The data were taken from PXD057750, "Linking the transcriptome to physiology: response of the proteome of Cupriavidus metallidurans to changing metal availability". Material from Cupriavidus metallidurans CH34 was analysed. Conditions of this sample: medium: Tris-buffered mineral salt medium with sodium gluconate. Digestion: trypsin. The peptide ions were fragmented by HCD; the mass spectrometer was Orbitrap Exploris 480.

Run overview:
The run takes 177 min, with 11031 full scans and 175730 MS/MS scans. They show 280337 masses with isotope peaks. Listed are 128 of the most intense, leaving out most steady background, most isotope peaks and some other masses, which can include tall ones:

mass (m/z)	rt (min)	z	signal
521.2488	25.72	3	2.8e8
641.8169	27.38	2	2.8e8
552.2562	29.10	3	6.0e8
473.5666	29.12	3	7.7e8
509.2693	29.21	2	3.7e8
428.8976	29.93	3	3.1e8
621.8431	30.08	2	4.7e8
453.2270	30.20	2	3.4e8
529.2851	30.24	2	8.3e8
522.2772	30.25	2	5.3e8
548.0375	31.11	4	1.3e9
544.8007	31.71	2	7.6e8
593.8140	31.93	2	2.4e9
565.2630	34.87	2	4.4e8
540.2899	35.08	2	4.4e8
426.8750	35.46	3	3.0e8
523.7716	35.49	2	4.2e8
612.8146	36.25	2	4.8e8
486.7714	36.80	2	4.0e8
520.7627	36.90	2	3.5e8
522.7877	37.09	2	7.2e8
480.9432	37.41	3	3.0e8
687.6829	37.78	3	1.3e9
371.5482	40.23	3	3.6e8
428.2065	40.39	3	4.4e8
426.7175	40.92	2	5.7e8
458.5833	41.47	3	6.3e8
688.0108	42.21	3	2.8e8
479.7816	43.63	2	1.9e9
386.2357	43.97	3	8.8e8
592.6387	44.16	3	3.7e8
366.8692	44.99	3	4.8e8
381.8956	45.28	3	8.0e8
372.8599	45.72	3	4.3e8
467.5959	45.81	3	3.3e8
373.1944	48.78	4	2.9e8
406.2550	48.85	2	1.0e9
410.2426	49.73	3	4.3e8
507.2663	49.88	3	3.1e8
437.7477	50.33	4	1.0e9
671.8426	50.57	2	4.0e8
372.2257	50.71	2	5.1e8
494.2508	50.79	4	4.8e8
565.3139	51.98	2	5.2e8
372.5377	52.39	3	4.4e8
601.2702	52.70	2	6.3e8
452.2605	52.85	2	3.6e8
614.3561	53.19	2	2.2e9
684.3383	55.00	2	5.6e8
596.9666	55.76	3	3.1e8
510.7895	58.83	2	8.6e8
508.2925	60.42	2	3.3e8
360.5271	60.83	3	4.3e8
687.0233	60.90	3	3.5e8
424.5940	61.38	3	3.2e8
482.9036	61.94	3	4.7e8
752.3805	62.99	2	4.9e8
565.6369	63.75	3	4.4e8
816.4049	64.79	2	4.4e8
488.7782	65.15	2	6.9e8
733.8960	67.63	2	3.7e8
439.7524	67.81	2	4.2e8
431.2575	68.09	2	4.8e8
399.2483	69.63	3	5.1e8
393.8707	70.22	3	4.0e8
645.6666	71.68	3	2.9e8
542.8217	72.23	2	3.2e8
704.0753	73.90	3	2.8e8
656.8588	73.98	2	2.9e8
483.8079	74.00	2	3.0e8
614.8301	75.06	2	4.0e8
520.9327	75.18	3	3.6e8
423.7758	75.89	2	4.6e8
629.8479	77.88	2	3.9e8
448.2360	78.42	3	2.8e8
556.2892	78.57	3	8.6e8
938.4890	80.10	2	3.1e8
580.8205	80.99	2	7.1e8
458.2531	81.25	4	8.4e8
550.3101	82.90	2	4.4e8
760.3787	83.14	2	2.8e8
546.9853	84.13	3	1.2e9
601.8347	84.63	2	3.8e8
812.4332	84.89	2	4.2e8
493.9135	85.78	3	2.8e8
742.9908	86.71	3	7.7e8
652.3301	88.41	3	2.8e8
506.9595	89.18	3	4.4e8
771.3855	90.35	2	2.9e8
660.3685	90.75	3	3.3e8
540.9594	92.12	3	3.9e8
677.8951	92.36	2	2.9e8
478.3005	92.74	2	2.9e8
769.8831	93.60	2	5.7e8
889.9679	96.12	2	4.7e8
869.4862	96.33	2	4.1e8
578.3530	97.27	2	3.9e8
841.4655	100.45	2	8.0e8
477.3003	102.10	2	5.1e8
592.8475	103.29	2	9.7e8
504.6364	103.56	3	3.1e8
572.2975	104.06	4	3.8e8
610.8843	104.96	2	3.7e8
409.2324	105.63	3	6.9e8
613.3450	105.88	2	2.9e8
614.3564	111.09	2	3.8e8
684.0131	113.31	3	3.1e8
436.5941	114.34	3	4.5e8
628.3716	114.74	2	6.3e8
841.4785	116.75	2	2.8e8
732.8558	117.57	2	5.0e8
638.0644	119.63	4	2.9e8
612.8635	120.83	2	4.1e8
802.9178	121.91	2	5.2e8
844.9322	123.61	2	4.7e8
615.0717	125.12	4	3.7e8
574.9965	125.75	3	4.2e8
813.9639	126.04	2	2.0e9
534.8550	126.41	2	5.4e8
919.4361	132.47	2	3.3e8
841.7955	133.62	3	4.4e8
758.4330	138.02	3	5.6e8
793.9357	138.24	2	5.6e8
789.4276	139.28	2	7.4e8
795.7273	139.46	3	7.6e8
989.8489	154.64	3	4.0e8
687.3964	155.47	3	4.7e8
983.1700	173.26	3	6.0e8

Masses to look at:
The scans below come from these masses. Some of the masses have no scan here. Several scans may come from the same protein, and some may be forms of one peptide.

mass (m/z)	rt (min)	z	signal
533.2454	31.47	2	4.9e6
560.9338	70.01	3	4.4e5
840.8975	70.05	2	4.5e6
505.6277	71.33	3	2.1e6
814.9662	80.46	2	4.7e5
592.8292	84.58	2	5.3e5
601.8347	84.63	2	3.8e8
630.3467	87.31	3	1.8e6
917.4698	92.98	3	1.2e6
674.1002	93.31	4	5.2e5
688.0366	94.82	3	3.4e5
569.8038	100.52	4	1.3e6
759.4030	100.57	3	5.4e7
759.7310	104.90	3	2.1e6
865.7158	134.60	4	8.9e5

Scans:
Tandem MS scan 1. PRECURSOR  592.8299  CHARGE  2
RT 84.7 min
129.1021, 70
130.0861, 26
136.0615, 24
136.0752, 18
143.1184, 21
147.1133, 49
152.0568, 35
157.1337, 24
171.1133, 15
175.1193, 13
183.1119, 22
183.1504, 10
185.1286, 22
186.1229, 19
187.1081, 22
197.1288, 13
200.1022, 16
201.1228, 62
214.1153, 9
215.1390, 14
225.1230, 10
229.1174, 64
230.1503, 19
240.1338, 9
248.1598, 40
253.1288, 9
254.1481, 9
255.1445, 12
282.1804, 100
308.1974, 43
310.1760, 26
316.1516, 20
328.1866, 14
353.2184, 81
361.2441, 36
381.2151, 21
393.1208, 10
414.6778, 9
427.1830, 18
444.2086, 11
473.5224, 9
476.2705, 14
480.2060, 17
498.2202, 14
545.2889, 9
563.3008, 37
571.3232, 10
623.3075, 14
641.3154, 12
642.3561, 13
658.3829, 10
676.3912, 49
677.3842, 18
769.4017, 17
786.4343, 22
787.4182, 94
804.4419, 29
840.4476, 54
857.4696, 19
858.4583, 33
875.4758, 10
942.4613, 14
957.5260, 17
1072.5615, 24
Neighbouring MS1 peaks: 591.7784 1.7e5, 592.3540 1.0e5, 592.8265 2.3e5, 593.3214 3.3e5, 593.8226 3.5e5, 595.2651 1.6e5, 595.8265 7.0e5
Explained peaks: none
Leading candidate: unidentified

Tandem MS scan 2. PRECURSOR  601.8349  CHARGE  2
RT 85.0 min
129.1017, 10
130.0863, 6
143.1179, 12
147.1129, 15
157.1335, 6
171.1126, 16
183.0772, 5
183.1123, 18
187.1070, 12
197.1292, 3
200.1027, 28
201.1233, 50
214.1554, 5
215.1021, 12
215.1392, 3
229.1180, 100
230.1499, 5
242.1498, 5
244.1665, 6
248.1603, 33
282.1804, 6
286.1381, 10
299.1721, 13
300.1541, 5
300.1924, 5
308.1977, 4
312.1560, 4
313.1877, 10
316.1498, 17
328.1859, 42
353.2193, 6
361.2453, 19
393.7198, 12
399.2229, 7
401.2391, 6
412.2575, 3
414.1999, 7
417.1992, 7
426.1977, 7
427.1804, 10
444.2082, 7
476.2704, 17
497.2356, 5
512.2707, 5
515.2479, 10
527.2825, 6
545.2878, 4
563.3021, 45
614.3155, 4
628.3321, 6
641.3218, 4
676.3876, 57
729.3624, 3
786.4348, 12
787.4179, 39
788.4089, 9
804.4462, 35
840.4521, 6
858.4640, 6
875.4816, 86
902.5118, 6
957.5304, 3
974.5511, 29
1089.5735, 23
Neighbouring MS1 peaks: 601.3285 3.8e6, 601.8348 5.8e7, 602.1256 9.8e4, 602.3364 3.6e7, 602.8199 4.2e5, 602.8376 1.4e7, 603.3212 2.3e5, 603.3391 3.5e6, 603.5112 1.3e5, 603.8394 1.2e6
Explained peaks: [(147.1129, "y1 +K"), (248.1603, "y2 +T"), (361.2453, "y3 +I"), (476.2704, "y4 +D"), (563.3021, "y5 +S"), (676.3876, "y6 +L"), (804.4462, "y7 +Q"), (875.4816, "y8 +A"), (974.5511, "y9 +V"), (1089.5735, "y10 +D"), (545.2878, "y10++"), (229.1180, "b2 +LD"), (328.1859, "b3 +V"), (399.2229, "b4 +A"), (527.2825, "b5 +Q"), (129.1017, "y1-H2O"), (130.0863, "y1-NH3"), (230.1499, "y2-H2O"), (786.4348, "y7-H2O"), (787.4179, "y7-NH3"), (393.7198, "y7-H2O++"), (957.5304, "y9-NH3"), (201.1233, "a2"), (300.1924, "a3"), (143.1179, "internal VA-CO"), (171.1126, "internal VA"), (187.1070, "internal DV-CO"), (197.1292, "internal IT-H2O"), (200.1027, "internal AQ"), (214.1554, "internal QL-CO"), (215.1021, "internal DV"), (215.1392, "internal IT"), (242.1498, "internal QL"), (286.1381, "internal DVA"), (299.1721, "internal VAQ"), (313.1877, "internal AQL"), (316.1498, "internal LSD"), (412.2575, "internal VAQL"), (414.1999, "internal DVAQ"), (417.1992, "internal SDIT"), (444.2082, "internal QLSD")]
Leading candidate: LDVAQLSDITK
Probability: 99%

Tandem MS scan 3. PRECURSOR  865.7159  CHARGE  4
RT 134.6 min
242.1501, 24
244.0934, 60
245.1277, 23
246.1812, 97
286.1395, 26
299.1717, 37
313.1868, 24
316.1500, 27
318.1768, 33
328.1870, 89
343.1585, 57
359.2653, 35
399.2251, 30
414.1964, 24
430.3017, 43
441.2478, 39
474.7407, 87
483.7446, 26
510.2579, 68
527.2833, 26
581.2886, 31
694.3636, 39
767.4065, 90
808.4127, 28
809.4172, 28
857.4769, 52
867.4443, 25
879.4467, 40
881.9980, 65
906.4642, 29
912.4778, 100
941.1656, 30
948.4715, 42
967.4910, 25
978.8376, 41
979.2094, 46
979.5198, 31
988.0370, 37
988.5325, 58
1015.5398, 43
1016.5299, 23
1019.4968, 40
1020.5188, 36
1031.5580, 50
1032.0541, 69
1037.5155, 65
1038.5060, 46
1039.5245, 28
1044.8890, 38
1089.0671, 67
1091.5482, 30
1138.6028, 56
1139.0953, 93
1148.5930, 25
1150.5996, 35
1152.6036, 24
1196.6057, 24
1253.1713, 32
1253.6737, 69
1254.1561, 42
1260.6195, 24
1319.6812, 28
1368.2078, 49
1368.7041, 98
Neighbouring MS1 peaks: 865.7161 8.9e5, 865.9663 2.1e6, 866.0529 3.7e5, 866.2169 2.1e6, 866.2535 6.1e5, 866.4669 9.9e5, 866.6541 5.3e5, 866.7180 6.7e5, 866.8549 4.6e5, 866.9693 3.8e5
Compared with scan 2, the neutral mass is about 2257.18 Da heavier. Recurring here: that scan's b3, b4 and b5.
Explained peaks: [(246.1812, "y2 +VK"), (359.2653, "y3 +I"), (430.3017, "y4 +A"), (881.9980, "y16++"), (988.0370, "y18++ +PD"), (1031.5580, "y19++ +S"), (1089.0671, "y20++ +D"), (1138.6028, "y21++ +V"), (1253.1713, "y23++ +TK"), (1044.8890, "y29+++"), (328.1870, "b3 +LDV"), (399.2251, "b4 +A"), (527.2833, "b5 +Q"), (979.5198, "y18-NH3++"), (510.2579, "b5-NH3"), (1039.5245, "b10-NH3"), (286.1395, "internal DVA"), (299.1717, "internal VAQ"), (313.1868, "internal AQL"), (316.1500, "internal LSD"), (414.1964, "internal DVAQ"), (988.5325, "y18++ isotope"), (1032.0541, "y19++ isotope"), (1139.0953, "y21++ isotope"), (1253.6737, "y23++ isotope")]
Leading candidate: LDVAQLSDITKVDSPDTFERPIYAGNAIAIVK
Probability: 90%

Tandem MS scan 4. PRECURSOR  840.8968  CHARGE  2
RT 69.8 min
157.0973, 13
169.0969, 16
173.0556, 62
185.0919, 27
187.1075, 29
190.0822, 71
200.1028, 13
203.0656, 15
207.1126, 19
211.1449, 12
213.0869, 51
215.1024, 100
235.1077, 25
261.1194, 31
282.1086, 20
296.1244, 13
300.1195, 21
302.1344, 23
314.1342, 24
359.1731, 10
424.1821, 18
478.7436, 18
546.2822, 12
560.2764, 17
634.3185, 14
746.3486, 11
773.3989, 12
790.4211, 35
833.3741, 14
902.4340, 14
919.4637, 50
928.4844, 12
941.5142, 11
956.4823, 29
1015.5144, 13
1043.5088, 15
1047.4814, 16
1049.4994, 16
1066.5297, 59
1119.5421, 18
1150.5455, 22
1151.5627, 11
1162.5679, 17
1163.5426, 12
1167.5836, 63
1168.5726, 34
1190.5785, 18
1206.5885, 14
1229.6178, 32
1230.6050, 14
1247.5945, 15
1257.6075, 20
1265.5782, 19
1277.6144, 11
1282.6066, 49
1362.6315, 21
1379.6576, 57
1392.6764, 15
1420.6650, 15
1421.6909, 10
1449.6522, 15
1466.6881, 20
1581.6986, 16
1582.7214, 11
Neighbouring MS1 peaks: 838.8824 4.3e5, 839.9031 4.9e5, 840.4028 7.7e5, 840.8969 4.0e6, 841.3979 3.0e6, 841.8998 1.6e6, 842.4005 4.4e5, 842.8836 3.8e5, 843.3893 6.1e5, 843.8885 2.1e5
Explained peaks: [(190.0822, "y2 +GN"), (261.1194, "y3 +A"), (424.1821, "y4 +Y"), (634.3185, "y6 +PI"), (790.4211, "y7 +R"), (919.4637, "y8 +E"), (1066.5297, "y9 +F"), (1167.5836, "y10 +T"), (1282.6066, "y11 +D"), (1379.6576, "y12 +P"), (1466.6881, "y13 +S"), (215.1024, "b2 +VD"), (302.1344, "b3 +S"), (1047.4814, "b9"), (1257.6075, "b11 +PI"), (1420.6650, "b12 +Y"), (173.0556, "y2-NH3"), (773.3989, "y7-NH3"), (902.4340, "y8-NH3"), (1049.4994, "y9-NH3"), (1150.5455, "y10-NH3"), (1265.5782, "y11-NH3"), (1362.6315, "y12-NH3"), (1449.6522, "y13-NH3"), (187.1075, "a2"), (1229.6178, "a11"), (1392.6764, "a12"), (157.0973, "internal SP-CO"), (185.0919, "internal SP"), (203.0656, "internal DS"), (207.1126, "internal YA-CO"), (211.1449, "internal PI"), (213.0869, "internal PD"), (235.1077, "internal YA"), (282.1086, "internal DSP-H2O"), (296.1244, "internal PDT-H2O"), (300.1195, "internal DSP"), (314.1342, "internal PDT"), (746.3486, "internal PDTFER")]
Leading candidate: VDSPDTFERPIYAGN
Probability: 99%

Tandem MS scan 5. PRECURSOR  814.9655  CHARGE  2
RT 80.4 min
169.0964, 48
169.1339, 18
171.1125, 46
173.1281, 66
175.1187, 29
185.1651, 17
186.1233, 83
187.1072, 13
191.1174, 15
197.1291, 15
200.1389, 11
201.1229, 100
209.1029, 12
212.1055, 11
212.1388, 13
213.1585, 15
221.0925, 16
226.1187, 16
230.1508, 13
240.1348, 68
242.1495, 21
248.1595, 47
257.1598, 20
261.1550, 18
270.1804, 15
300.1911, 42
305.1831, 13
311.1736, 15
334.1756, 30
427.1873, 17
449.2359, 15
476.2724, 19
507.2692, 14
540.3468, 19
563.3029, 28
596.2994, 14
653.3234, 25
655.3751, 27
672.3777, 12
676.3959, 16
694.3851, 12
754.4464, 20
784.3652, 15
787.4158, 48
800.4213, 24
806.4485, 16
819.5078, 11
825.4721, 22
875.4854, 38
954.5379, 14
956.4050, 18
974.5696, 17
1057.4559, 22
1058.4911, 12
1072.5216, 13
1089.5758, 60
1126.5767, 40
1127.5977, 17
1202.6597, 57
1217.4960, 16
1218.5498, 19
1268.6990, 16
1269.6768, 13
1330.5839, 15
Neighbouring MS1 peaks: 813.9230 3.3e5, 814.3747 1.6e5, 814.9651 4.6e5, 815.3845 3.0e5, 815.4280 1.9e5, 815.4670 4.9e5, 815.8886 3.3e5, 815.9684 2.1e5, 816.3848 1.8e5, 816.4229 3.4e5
Compared with scan 2, this peptide measures about 426.26 Da heavier. The peaks in common include scan 2's y2, y4, y5, y6, y8, y9 and y10. Shifted by that mass: scan 2's b2 to 655.3751 (b6 here), b3 to 754.4464 (b7 here), b4 to 825.4721 (b8 here).
Explained peaks: [(248.1595, "y2 +TK"), (476.2724, "y4 +DI"), (563.3029, "y5 +S"), (676.3959, "y6 +L"), (875.4854, "y8 +AQ"), (974.5696, "y9 +V"), (1089.5758, "y10 +D"), (1202.6597, "y11 +L"), (694.3851, "y12++ +K[+57.0215]"), (171.1125, "b2 +VA"), (242.1495, "b3 +A"), (540.3468, "b5 +K[+57.0215]L"), (655.3751, "b6 +D"), (754.4464, "b7 +V"), (825.4721, "b8 +A"), (1268.6990, "b12"), (230.1508, "y2-H2O"), (787.4158, "y7-NH3"), (806.4485, "precursor-NH3++")]
Leading candidate: VAAK[+57.0215]LDVAQLSDITK
Probability: 90%

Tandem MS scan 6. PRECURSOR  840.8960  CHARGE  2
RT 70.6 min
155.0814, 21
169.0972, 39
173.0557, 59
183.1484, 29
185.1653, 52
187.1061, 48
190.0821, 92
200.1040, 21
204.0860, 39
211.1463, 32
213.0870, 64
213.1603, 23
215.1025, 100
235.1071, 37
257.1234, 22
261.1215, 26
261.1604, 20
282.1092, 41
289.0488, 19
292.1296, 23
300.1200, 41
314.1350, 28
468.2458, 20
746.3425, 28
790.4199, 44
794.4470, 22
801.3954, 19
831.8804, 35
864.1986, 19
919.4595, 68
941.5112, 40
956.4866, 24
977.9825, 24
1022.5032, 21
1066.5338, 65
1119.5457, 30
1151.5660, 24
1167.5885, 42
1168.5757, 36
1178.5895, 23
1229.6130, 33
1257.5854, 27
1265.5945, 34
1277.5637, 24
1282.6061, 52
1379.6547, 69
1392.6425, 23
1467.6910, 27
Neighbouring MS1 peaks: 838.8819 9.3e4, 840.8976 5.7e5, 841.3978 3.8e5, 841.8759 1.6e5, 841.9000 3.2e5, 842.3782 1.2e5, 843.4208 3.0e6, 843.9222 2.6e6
Same precursor as scan 4. The peaks in common include that scan's y2, y3, y7, y8, y9, y10, y11 and y12.
Explained peaks: [(190.0821, "y2 +GN"), (261.1215, "y3 +A"), (790.4199, "y7"), (919.4595, "y8 +E"), (1066.5338, "y9 +F"), (1167.5885, "y10 +T"), (1282.6061, "y11 +D"), (1379.6547, "y12 +P"), (215.1025, "b2 +VD"), (173.0557, "y2-NH3"), (1265.5945, "y11-NH3"), (187.1061, "a2"), (831.8804, "precursor-H2O++"), (213.0870, "internal PD"), (235.1071, "internal YA"), (282.1092, "internal DSP-H2O"), (292.1296, "internal YAG"), (300.1200, "internal DSP"), (314.1350, "internal PDT"), (746.3425, "internal PDTFER")]
Leading candidate: VDSPDTFERPIYAGN
Probability: 98%

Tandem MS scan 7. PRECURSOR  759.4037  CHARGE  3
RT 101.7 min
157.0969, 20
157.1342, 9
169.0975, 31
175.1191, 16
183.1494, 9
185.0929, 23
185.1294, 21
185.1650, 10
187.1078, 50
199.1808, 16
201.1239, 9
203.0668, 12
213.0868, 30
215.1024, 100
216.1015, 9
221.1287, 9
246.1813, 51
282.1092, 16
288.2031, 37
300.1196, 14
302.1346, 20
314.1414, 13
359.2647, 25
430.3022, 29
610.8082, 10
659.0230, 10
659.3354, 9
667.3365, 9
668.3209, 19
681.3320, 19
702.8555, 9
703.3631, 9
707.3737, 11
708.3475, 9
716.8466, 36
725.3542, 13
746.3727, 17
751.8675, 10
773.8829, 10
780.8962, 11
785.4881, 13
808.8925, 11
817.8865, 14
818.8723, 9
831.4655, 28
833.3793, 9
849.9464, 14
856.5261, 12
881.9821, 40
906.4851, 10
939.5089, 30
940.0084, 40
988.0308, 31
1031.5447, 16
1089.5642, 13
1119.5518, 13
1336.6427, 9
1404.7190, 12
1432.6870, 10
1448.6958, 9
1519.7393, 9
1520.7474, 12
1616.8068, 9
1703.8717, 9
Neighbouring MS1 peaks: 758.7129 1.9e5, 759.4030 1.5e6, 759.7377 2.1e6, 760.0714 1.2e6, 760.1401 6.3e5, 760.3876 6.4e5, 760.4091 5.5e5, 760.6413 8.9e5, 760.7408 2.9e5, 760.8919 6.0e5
Relative to scan 4, the neutral mass is about 595.41 Da heavier. Recurring here: that scan's b2 and b3. Shifted by that mass: that scan's y2 to 785.4881 (y8 here), y3 to 856.5261 (y9 here).
Explained peaks: [(246.1813, "y2 +VK"), (359.2647, "y3 +I"), (430.3022, "y4 +A"), (785.4881, "y8"), (856.5261, "y9 +A"), (831.4655, "y15++"), (939.5089, "y17++ +DT"), (988.0308, "y18++ +P"), (659.0230, "y18+++"), (1031.5447, "y19++ +S"), (215.1024, "b2 +VD"), (302.1346, "b3 +S"), (187.1078, "a2"), (282.1092, "internal DSP-H2O"), (300.1196, "internal DSP"), (940.0084, "y17++ isotope")]
Leading candidate: VDSPDTFERPIYAGNAIAIVK
Probability: 99%

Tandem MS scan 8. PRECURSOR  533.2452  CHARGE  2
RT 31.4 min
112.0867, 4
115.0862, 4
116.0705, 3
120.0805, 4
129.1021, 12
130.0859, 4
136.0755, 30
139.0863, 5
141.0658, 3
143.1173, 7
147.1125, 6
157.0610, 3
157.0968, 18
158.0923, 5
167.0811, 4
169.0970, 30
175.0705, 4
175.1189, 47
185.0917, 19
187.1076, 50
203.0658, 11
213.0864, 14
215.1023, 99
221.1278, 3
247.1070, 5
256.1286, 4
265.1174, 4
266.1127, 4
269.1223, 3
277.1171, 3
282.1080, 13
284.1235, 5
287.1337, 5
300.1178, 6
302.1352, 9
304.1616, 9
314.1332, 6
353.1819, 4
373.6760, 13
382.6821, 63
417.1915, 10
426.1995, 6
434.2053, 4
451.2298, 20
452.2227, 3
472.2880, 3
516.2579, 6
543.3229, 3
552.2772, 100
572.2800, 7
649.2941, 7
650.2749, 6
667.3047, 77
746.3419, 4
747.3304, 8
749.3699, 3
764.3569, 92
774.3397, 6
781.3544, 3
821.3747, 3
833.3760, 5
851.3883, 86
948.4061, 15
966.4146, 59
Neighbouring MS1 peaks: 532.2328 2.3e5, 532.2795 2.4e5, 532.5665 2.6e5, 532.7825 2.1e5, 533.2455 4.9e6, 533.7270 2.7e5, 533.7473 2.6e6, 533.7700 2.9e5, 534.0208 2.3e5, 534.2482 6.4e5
Compared with scan 6, the neutral mass is about 615.30 Da lighter. The peaks in common include that scan's b2. Moved by the same mass: that scan's y7 to 175.1189 (y1 here), y8 to 304.1616 (y2 here), y9 to 451.2298 (y3 here), y10 to 552.2772 (y4 here), y11 to 667.3047 (y5 here).
Explained peaks: [(175.1189, "y1 +R"), (304.1616, "y2 +E"), (451.2298, "y3 +F"), (552.2772, "y4 +T"), (667.3047, "y5 +D"), (764.3569, "y6 +P"), (382.6821, "y6++"), (851.3883, "y7 +S"), (426.1995, "y7++"), (966.4146, "y8 +D"), (215.1023, "b2 +VD"), (302.1352, "b3 +S"), (158.0923, "y1-NH3"), (287.1337, "y2-NH3"), (434.2053, "y3-NH3"), (649.2941, "y5-H2O"), (650.2749, "y5-NH3"), (746.3419, "y6-H2O"), (747.3304, "y6-NH3"), (373.6760, "y6-H2O++"), (833.3760, "y7-H2O"), (417.1915, "y7-H2O++"), (948.4061, "y8-H2O"), (284.1235, "b3-H2O"), (187.1076, "a2"), (157.0968, "internal SP-CO"), (167.0811, "internal SP-H2O"), (175.0705, "internal DS-CO"), (185.0917, "internal SP"), (203.0658, "internal DS"), (213.0864, "internal PD"), (277.1171, "internal FE"), (282.1080, "internal DSP-H2O"), (300.1178, "internal DSP"), (314.1332, "internal PDT"), (112.0867, "Imm-R-NH3"), (120.0805, "Imm-F")]
Leading candidate: VDSPDTFER
Probability: 99%

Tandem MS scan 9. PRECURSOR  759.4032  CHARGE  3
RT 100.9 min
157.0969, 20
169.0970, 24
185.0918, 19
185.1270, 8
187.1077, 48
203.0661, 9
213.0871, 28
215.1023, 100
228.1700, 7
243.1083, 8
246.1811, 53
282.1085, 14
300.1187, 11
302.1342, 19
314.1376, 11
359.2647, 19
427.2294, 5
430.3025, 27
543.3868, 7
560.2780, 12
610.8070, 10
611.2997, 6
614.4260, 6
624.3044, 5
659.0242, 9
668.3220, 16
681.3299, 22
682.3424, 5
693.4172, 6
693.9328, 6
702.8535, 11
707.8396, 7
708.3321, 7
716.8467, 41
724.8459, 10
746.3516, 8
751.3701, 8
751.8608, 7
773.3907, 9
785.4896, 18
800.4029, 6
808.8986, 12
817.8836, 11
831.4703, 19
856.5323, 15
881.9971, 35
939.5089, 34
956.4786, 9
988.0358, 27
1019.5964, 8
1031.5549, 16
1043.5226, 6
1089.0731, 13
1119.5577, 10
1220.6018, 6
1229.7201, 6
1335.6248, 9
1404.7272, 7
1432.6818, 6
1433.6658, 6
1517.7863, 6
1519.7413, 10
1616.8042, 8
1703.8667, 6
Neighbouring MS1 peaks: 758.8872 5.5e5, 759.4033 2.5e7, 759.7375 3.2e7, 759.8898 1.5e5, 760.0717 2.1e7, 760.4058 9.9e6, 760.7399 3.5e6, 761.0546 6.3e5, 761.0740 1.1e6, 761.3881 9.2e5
Same precursor as scan 7. The peaks in common include scan 7's y4, y8, y9, y15++, y17++, y18++, y18+++ and y19++.
Explained peaks: [(246.1811, "y2 +VK"), (359.2647, "y3 +I"), (430.3025, "y4 +A"), (543.3868, "y5 +I"), (614.4260, "y6 +A"), (785.4896, "y8 +GN"), (856.5323, "y9 +A"), (1019.5964, "y10 +Y"), (1229.7201, "y12 +PI"), (693.4172, "y13++ +R"), (831.4703, "y15++ +FE"), (881.9971, "y16++ +T"), (939.5089, "y17++ +D"), (988.0358, "y18++ +P"), (659.0242, "y18+++"), (1031.5549, "y19++ +S"), (1089.0731, "y20++ +D"), (215.1023, "b2 +VD"), (302.1342, "b3 +S"), (746.3516, "b13++"), (228.1700, "y2-H2O"), (187.1077, "a2"), (157.0969, "internal SP-CO"), (185.0918, "internal SP"), (185.1270, "internal AI"), (203.0661, "internal DS"), (213.0871, "internal PD"), (243.1083, "internal AGN"), (282.1085, "internal DSP-H2O"), (300.1187, "internal DSP"), (314.1376, "internal PDT")]
Leading candidate: VDSPDTFERPIYAGNAIAIVK
Probability: 99%

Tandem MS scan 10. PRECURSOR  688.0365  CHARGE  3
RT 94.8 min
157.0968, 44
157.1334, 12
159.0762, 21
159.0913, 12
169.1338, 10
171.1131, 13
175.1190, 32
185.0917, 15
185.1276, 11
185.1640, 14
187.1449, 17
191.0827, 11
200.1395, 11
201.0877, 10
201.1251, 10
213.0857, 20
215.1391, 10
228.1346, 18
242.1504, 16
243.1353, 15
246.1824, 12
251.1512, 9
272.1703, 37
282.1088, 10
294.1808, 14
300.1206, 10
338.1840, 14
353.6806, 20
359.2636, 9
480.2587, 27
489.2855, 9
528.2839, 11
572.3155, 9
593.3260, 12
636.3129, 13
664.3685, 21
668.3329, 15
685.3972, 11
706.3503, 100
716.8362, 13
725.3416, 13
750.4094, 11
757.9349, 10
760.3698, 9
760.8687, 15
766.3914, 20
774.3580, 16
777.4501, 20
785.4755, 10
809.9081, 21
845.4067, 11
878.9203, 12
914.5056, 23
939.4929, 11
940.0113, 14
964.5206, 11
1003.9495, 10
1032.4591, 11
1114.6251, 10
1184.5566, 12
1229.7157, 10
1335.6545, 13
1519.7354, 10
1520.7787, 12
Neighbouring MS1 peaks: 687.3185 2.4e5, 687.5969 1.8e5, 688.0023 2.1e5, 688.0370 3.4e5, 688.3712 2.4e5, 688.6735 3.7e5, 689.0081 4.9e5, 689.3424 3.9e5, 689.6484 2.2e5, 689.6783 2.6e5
Against scan 9, this peptide measures about 214.10 Da lighter. The peaks in common include scan 9's y2, y3, y8, y12 and y17++.
Explained peaks: [(246.1824, "y2 +VK"), (359.2636, "y3 +I"), (785.4755, "y8"), (1229.7157, "y12"), (757.9349, "y14++ +ER"), (939.4929, "y17++ +DTF"), (185.0917, "b2 +SP"), (300.1206, "b3 +D"), (1519.7354, "b14"), (760.3698, "b14++"), (282.1088, "b3-H2O"), (157.0968, "a2"), (760.8687, "b14++ isotope")]
Leading candidate: SPDTFERPIYAGNAIAIVK
Probability: 75%

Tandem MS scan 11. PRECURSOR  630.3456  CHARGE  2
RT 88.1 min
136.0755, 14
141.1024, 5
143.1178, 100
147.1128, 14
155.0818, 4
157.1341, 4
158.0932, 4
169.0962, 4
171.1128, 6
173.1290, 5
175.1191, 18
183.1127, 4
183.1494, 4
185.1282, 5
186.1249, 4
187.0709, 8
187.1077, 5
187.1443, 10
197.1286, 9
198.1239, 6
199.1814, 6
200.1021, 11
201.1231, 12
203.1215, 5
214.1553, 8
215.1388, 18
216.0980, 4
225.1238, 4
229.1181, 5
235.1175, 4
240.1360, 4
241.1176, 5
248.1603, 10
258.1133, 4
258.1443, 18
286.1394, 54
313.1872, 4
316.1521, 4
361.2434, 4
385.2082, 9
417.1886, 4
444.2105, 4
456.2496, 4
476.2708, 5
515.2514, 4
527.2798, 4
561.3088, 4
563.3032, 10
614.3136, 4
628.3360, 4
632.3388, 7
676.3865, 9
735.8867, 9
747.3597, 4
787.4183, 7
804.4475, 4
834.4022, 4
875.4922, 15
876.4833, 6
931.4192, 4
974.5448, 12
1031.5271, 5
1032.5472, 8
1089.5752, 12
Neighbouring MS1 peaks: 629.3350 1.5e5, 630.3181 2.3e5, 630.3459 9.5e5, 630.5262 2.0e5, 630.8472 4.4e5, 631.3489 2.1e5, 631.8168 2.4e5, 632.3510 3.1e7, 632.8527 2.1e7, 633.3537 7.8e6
Against scan 2, the neutral mass is about 57.02 Da heavier. Shared peaks include that scan's y2, y3, y4, y5, y6, y7, y9 and y10. Moved by the same mass: that scan's b2 to 286.1394, b3 to 385.2082, b4 to 456.2496.
Explained peaks: [(147.1128, "y1 +K"), (248.1603, "y2 +T"), (361.2434, "y3 +I"), (476.2708, "y4 +D"), (563.3032, "y5 +S"), (676.3865, "y6 +L"), (804.4475, "y7 +Q"), (974.5448, "y9 +VA"), (1089.5752, "y10 +D"), (171.1128, "b1 +[+57.0215]-L"), (286.1394, "b2 +D"), (385.2082, "b3 +V"), (456.2496, "b4 +A"), (787.4183, "y7-NH3"), (143.1178, "a1"), (258.1443, "a2"), (173.1290, "internal LS-CO"), (183.1127, "internal LS-H2O"), (187.1443, "internal IT-CO"), (197.1286, "internal IT-H2O"), (200.1021, "internal AQ"), (201.1231, "internal LS"), (215.1388, "internal IT"), (229.1181, "internal DI"), (313.1872, "internal AQL"), (316.1521, "internal LSD"), (444.2105, "internal QLSD")]
Leading candidate: [+57.0215]-LDVAQLSDITK
Probability: 85%

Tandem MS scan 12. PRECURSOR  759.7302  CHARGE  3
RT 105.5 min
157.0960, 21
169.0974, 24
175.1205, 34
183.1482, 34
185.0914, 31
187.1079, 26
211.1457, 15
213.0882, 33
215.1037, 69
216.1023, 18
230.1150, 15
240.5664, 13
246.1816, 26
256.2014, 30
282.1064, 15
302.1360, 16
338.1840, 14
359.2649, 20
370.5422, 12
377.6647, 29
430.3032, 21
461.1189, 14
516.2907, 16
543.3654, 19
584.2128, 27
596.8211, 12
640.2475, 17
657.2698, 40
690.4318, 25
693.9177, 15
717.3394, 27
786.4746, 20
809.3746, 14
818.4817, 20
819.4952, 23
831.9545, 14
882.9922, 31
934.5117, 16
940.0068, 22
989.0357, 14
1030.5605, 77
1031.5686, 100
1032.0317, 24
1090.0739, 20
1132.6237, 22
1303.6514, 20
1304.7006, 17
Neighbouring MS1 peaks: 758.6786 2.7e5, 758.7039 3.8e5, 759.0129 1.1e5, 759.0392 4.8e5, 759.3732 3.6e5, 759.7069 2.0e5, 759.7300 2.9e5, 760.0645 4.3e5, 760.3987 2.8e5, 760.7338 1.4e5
Compared with scan 7, this peptide measures about 0.98 Da heavier. Shared peaks include that scan's b2, b3, y2, y3 and y4. Moved by the same mass, divided by the ion's charge: that scan's y8 to 786.4746, y15++ to 831.9545, y17++ to 940.0068, y19++ to 1032.0317.
Explained peaks: [(246.1816, "y2 +VK"), (359.2649, "y3 +I"), (430.3032, "y4 +A"), (786.4746, "y8"), (693.9177, "y13++"), (831.9545, "y15++ +FE"), (940.0068, "y17++ +DT"), (1032.0317, "y19++ +SP"), (215.1037, "b2 +VD"), (302.1360, "b3 +S"), (187.1079, "a2")]
Leading candidate: VDSPDTFERPIYAGN[+0.9840]AIAIVK
Probability: 85%

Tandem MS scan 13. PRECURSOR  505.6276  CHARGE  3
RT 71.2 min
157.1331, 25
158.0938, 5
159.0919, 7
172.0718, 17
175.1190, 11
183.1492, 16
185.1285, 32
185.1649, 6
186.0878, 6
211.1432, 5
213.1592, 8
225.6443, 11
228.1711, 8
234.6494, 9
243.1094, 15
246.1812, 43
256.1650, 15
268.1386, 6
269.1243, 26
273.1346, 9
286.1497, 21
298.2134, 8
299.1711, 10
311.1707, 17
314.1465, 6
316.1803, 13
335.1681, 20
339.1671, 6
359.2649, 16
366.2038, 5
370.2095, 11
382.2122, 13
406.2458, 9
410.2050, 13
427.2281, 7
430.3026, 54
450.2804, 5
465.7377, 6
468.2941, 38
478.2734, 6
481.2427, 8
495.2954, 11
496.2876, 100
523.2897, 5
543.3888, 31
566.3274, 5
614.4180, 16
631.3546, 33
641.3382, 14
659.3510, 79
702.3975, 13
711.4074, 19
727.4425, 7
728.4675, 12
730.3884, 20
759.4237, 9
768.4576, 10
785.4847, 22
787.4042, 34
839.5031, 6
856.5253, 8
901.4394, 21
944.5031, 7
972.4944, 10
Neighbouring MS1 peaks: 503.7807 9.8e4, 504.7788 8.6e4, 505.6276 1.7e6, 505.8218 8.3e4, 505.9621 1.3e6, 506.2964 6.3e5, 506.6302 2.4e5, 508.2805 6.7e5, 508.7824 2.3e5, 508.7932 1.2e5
Against scan 9, this peptide measures about 761.33 Da lighter. Shared peaks include that scan's y2, y3, y4, y5, y6, y8 and y9.
Explained peaks: [(246.1812, "y2 +VK"), (359.2649, "y3 +I"), (430.3026, "y4 +A"), (543.3888, "y5 +I"), (614.4180, "y6 +A"), (728.4675, "y7 +N"), (785.4847, "y8 +G"), (856.5253, "y9 +A"), (286.1497, "b2 +ER"), (496.2876, "b4 +PI"), (659.3510, "b5 +Y"), (730.3884, "b6 +A"), (787.4042, "b7 +G"), (972.4944, "b9 +NA"), (228.1711, "y2-H2O"), (768.4576, "y8-NH3"), (839.5031, "y9-NH3"), (268.1386, "b2-H2O"), (269.1243, "b2-NH3"), (478.2734, "b4-H2O"), (641.3382, "b5-H2O"), (468.2941, "a4"), (631.3546, "a5"), (702.3975, "a6"), (157.1331, "internal AI-CO"), (158.0938, "internal NA-CO"), (172.0718, "internal GN"), (183.1492, "internal PI-CO"), (185.1285, "internal AI"), (185.1649, "internal IV-CO"), (186.0878, "internal NA"), (211.1432, "internal PI"), (213.1592, "internal IV"), (243.1094, "internal AGN"), (256.1650, "internal AIA"), (298.2134, "internal IAI"), (299.1711, "internal NAI"), (314.1465, "internal AGNA"), (370.2095, "internal NAIA")]
Leading candidate: ERPIYAGNAIAIVK
Probability: 99%

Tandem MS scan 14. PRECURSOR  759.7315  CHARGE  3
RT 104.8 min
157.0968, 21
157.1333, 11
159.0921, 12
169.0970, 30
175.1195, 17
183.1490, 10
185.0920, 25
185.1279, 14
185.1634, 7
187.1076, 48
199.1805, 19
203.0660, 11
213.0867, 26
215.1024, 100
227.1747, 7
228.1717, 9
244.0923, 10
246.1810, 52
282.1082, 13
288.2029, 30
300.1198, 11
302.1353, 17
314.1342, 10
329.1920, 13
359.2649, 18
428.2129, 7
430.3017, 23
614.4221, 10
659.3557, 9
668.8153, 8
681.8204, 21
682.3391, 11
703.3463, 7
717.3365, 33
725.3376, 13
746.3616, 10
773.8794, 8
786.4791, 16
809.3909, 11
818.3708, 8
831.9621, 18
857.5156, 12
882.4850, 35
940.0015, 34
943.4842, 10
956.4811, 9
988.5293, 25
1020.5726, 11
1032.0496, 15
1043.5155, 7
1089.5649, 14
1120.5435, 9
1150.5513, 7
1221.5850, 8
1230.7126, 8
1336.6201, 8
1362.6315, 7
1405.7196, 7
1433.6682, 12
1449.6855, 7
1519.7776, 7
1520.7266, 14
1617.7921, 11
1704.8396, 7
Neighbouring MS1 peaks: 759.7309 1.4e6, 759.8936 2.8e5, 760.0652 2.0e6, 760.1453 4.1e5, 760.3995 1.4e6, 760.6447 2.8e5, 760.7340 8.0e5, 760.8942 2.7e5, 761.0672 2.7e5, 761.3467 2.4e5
The same precursor as scan 12. The peaks in common include scan 12's b3, y2, y3, y4, y8, y15++, y17++ and y19++.
Explained peaks: [(246.1810, "y2 +VK"), (359.2649, "y3 +I"), (430.3017, "y4 +A"), (614.4221, "y6 +AI"), (786.4791, "y8 +GN[+0.9840]"), (857.5156, "y9 +A"), (1020.5726, "y10 +Y"), (1230.7126, "y12 +PI"), (831.9621, "y15++ +FER"), (882.4850, "y16++ +T"), (940.0015, "y17++ +D"), (988.5293, "y18++ +P"), (659.3557, "y18+++"), (1032.0496, "y19++ +S"), (1089.5649, "y20++ +D"), (215.1024, "b2 +VD"), (302.1353, "b3 +S"), (746.3616, "b13++"), (228.1717, "y2-H2O"), (187.1076, "a2"), (157.0968, "internal SP-CO"), (157.1333, "internal AI-CO"), (185.0920, "internal SP"), (185.1279, "internal AI"), (203.0660, "internal DS"), (213.0867, "internal PD"), (244.0923, "internal AGN[+0.9840]"), (282.1082, "internal DSP-H2O"), (300.1198, "internal DSP"), (314.1342, "internal PDT")]
Leading candidate: VDSPDTFERPIYAGN[+0.9840]AIAIVK
Probability: 98%

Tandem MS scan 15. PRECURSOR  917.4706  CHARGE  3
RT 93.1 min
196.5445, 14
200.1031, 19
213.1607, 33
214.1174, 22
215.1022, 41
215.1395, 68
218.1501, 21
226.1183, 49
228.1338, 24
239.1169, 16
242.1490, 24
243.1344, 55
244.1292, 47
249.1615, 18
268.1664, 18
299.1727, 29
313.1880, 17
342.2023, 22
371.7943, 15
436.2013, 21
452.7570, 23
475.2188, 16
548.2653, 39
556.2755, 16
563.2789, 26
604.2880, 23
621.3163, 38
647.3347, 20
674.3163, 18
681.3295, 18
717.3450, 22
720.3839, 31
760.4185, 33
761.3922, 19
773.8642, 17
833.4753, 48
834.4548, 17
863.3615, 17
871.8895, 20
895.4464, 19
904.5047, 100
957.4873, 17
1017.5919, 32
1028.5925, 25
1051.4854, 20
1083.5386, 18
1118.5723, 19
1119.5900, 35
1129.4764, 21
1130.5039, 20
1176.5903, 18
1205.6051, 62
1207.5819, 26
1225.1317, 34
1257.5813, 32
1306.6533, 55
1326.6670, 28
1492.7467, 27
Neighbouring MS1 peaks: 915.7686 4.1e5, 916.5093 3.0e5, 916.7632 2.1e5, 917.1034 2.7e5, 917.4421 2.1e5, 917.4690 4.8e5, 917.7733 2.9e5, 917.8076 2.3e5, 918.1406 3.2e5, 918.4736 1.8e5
Explained peaks: [(436.2013, "y4"), (621.3163, "y5 +K[+57.0215]"), (720.3839, "y6 +V"), (833.4753, "y7 +I"), (904.5047, "y8 +A"), (452.7570, "y8++"), (1017.5919, "y9 +I"), (1225.1317, "y22++"), (215.1022, "b2 +VD"), (244.1292, "y2-H2O"), (604.2880, "y5-NH3")]
Leading candidate: VDSPDTFERPIYAGNAIAIVK[+57.0215]SSDK
Probability: 40%

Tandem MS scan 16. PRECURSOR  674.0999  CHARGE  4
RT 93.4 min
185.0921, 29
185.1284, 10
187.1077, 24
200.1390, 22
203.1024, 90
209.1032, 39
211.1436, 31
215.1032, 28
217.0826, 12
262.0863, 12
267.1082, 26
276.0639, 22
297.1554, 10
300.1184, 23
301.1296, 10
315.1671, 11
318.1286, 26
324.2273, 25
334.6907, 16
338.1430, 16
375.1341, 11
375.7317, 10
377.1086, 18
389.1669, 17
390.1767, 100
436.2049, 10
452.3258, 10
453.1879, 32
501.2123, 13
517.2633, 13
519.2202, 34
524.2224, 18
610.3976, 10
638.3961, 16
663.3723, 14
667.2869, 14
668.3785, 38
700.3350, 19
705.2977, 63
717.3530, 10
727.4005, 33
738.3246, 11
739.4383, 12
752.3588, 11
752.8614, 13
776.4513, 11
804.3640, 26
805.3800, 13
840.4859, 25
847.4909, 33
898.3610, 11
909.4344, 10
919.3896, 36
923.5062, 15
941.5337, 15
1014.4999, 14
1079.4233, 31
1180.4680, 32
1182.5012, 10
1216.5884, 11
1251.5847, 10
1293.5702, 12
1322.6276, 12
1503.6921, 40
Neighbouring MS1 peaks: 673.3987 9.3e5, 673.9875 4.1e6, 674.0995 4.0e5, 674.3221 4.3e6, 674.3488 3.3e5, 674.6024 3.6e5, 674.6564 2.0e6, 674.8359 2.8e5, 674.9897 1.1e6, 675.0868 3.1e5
Compared with scan 7, this peptide measures about 417.18 Da heavier. The peaks in common include that scan's b2. Shifted by that mass: scan 7's y2 to 663.3723 (y6 here), y3 to 776.4513 (y7 here), y4 to 847.4909 (y8 here).
Explained peaks: [(436.2049, "y4"), (663.3723, "y6 +VK"), (776.4513, "y7 +I"), (847.4909, "y8 +A"), (727.4005, "y20+++"), (215.1032, "b2 +VD"), (187.1077, "a2")]
Leading candidate: VDSPDTFERPIYAGNAIAIVKSSDK
Probability: 90%

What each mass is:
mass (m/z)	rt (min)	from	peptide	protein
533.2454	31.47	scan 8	VDSPDTFER	etfA
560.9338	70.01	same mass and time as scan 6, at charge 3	VDSPDTFERPIYAGN	etfA
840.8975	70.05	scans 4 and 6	VDSPDTFERPIYAGN	etfA
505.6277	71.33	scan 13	ERPIYAGNAIAIVK	etfA
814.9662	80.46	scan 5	VAAK[+57.0215]LDVAQLSDITK	etfA
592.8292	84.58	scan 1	not assigned	-
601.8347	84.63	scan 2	LDVAQLSDITK	etfA
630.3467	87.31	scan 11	[+57.0215]-LDVAQLSDITK	etfA
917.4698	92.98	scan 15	VDSPDTFERPIYAGNAIAIVK[+57.0215]SSDK (only a guess)	etfA, if the peptide is right
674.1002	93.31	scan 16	VDSPDTFERPIYAGNAIAIVKSSDK	etfA
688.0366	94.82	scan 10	SPDTFERPIYAGNAIAIVK (uncertain)	etfA, if the peptide is right
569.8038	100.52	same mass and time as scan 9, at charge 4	VDSPDTFERPIYAGNAIAIVK	etfA
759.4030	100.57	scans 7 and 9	VDSPDTFERPIYAGNAIAIVK	etfA
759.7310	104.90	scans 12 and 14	VDSPDTFERPIYAGN[+0.9840]AIAIVK	etfA
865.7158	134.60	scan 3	LDVAQLSDITKVDSPDTFERPIYAGNAIAIVK	etfA

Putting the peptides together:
- Scans 2, 3, 4, 5, 6, 7, 8, 9, 11, 12, 13, 14 and 16: 8 peptides of Electron transfer flavoprotein subunit alpha (etfA, Q1LQF2). These scans cover residues 102-141 of its 311 residues. Scans 10 and 15 may belong here too.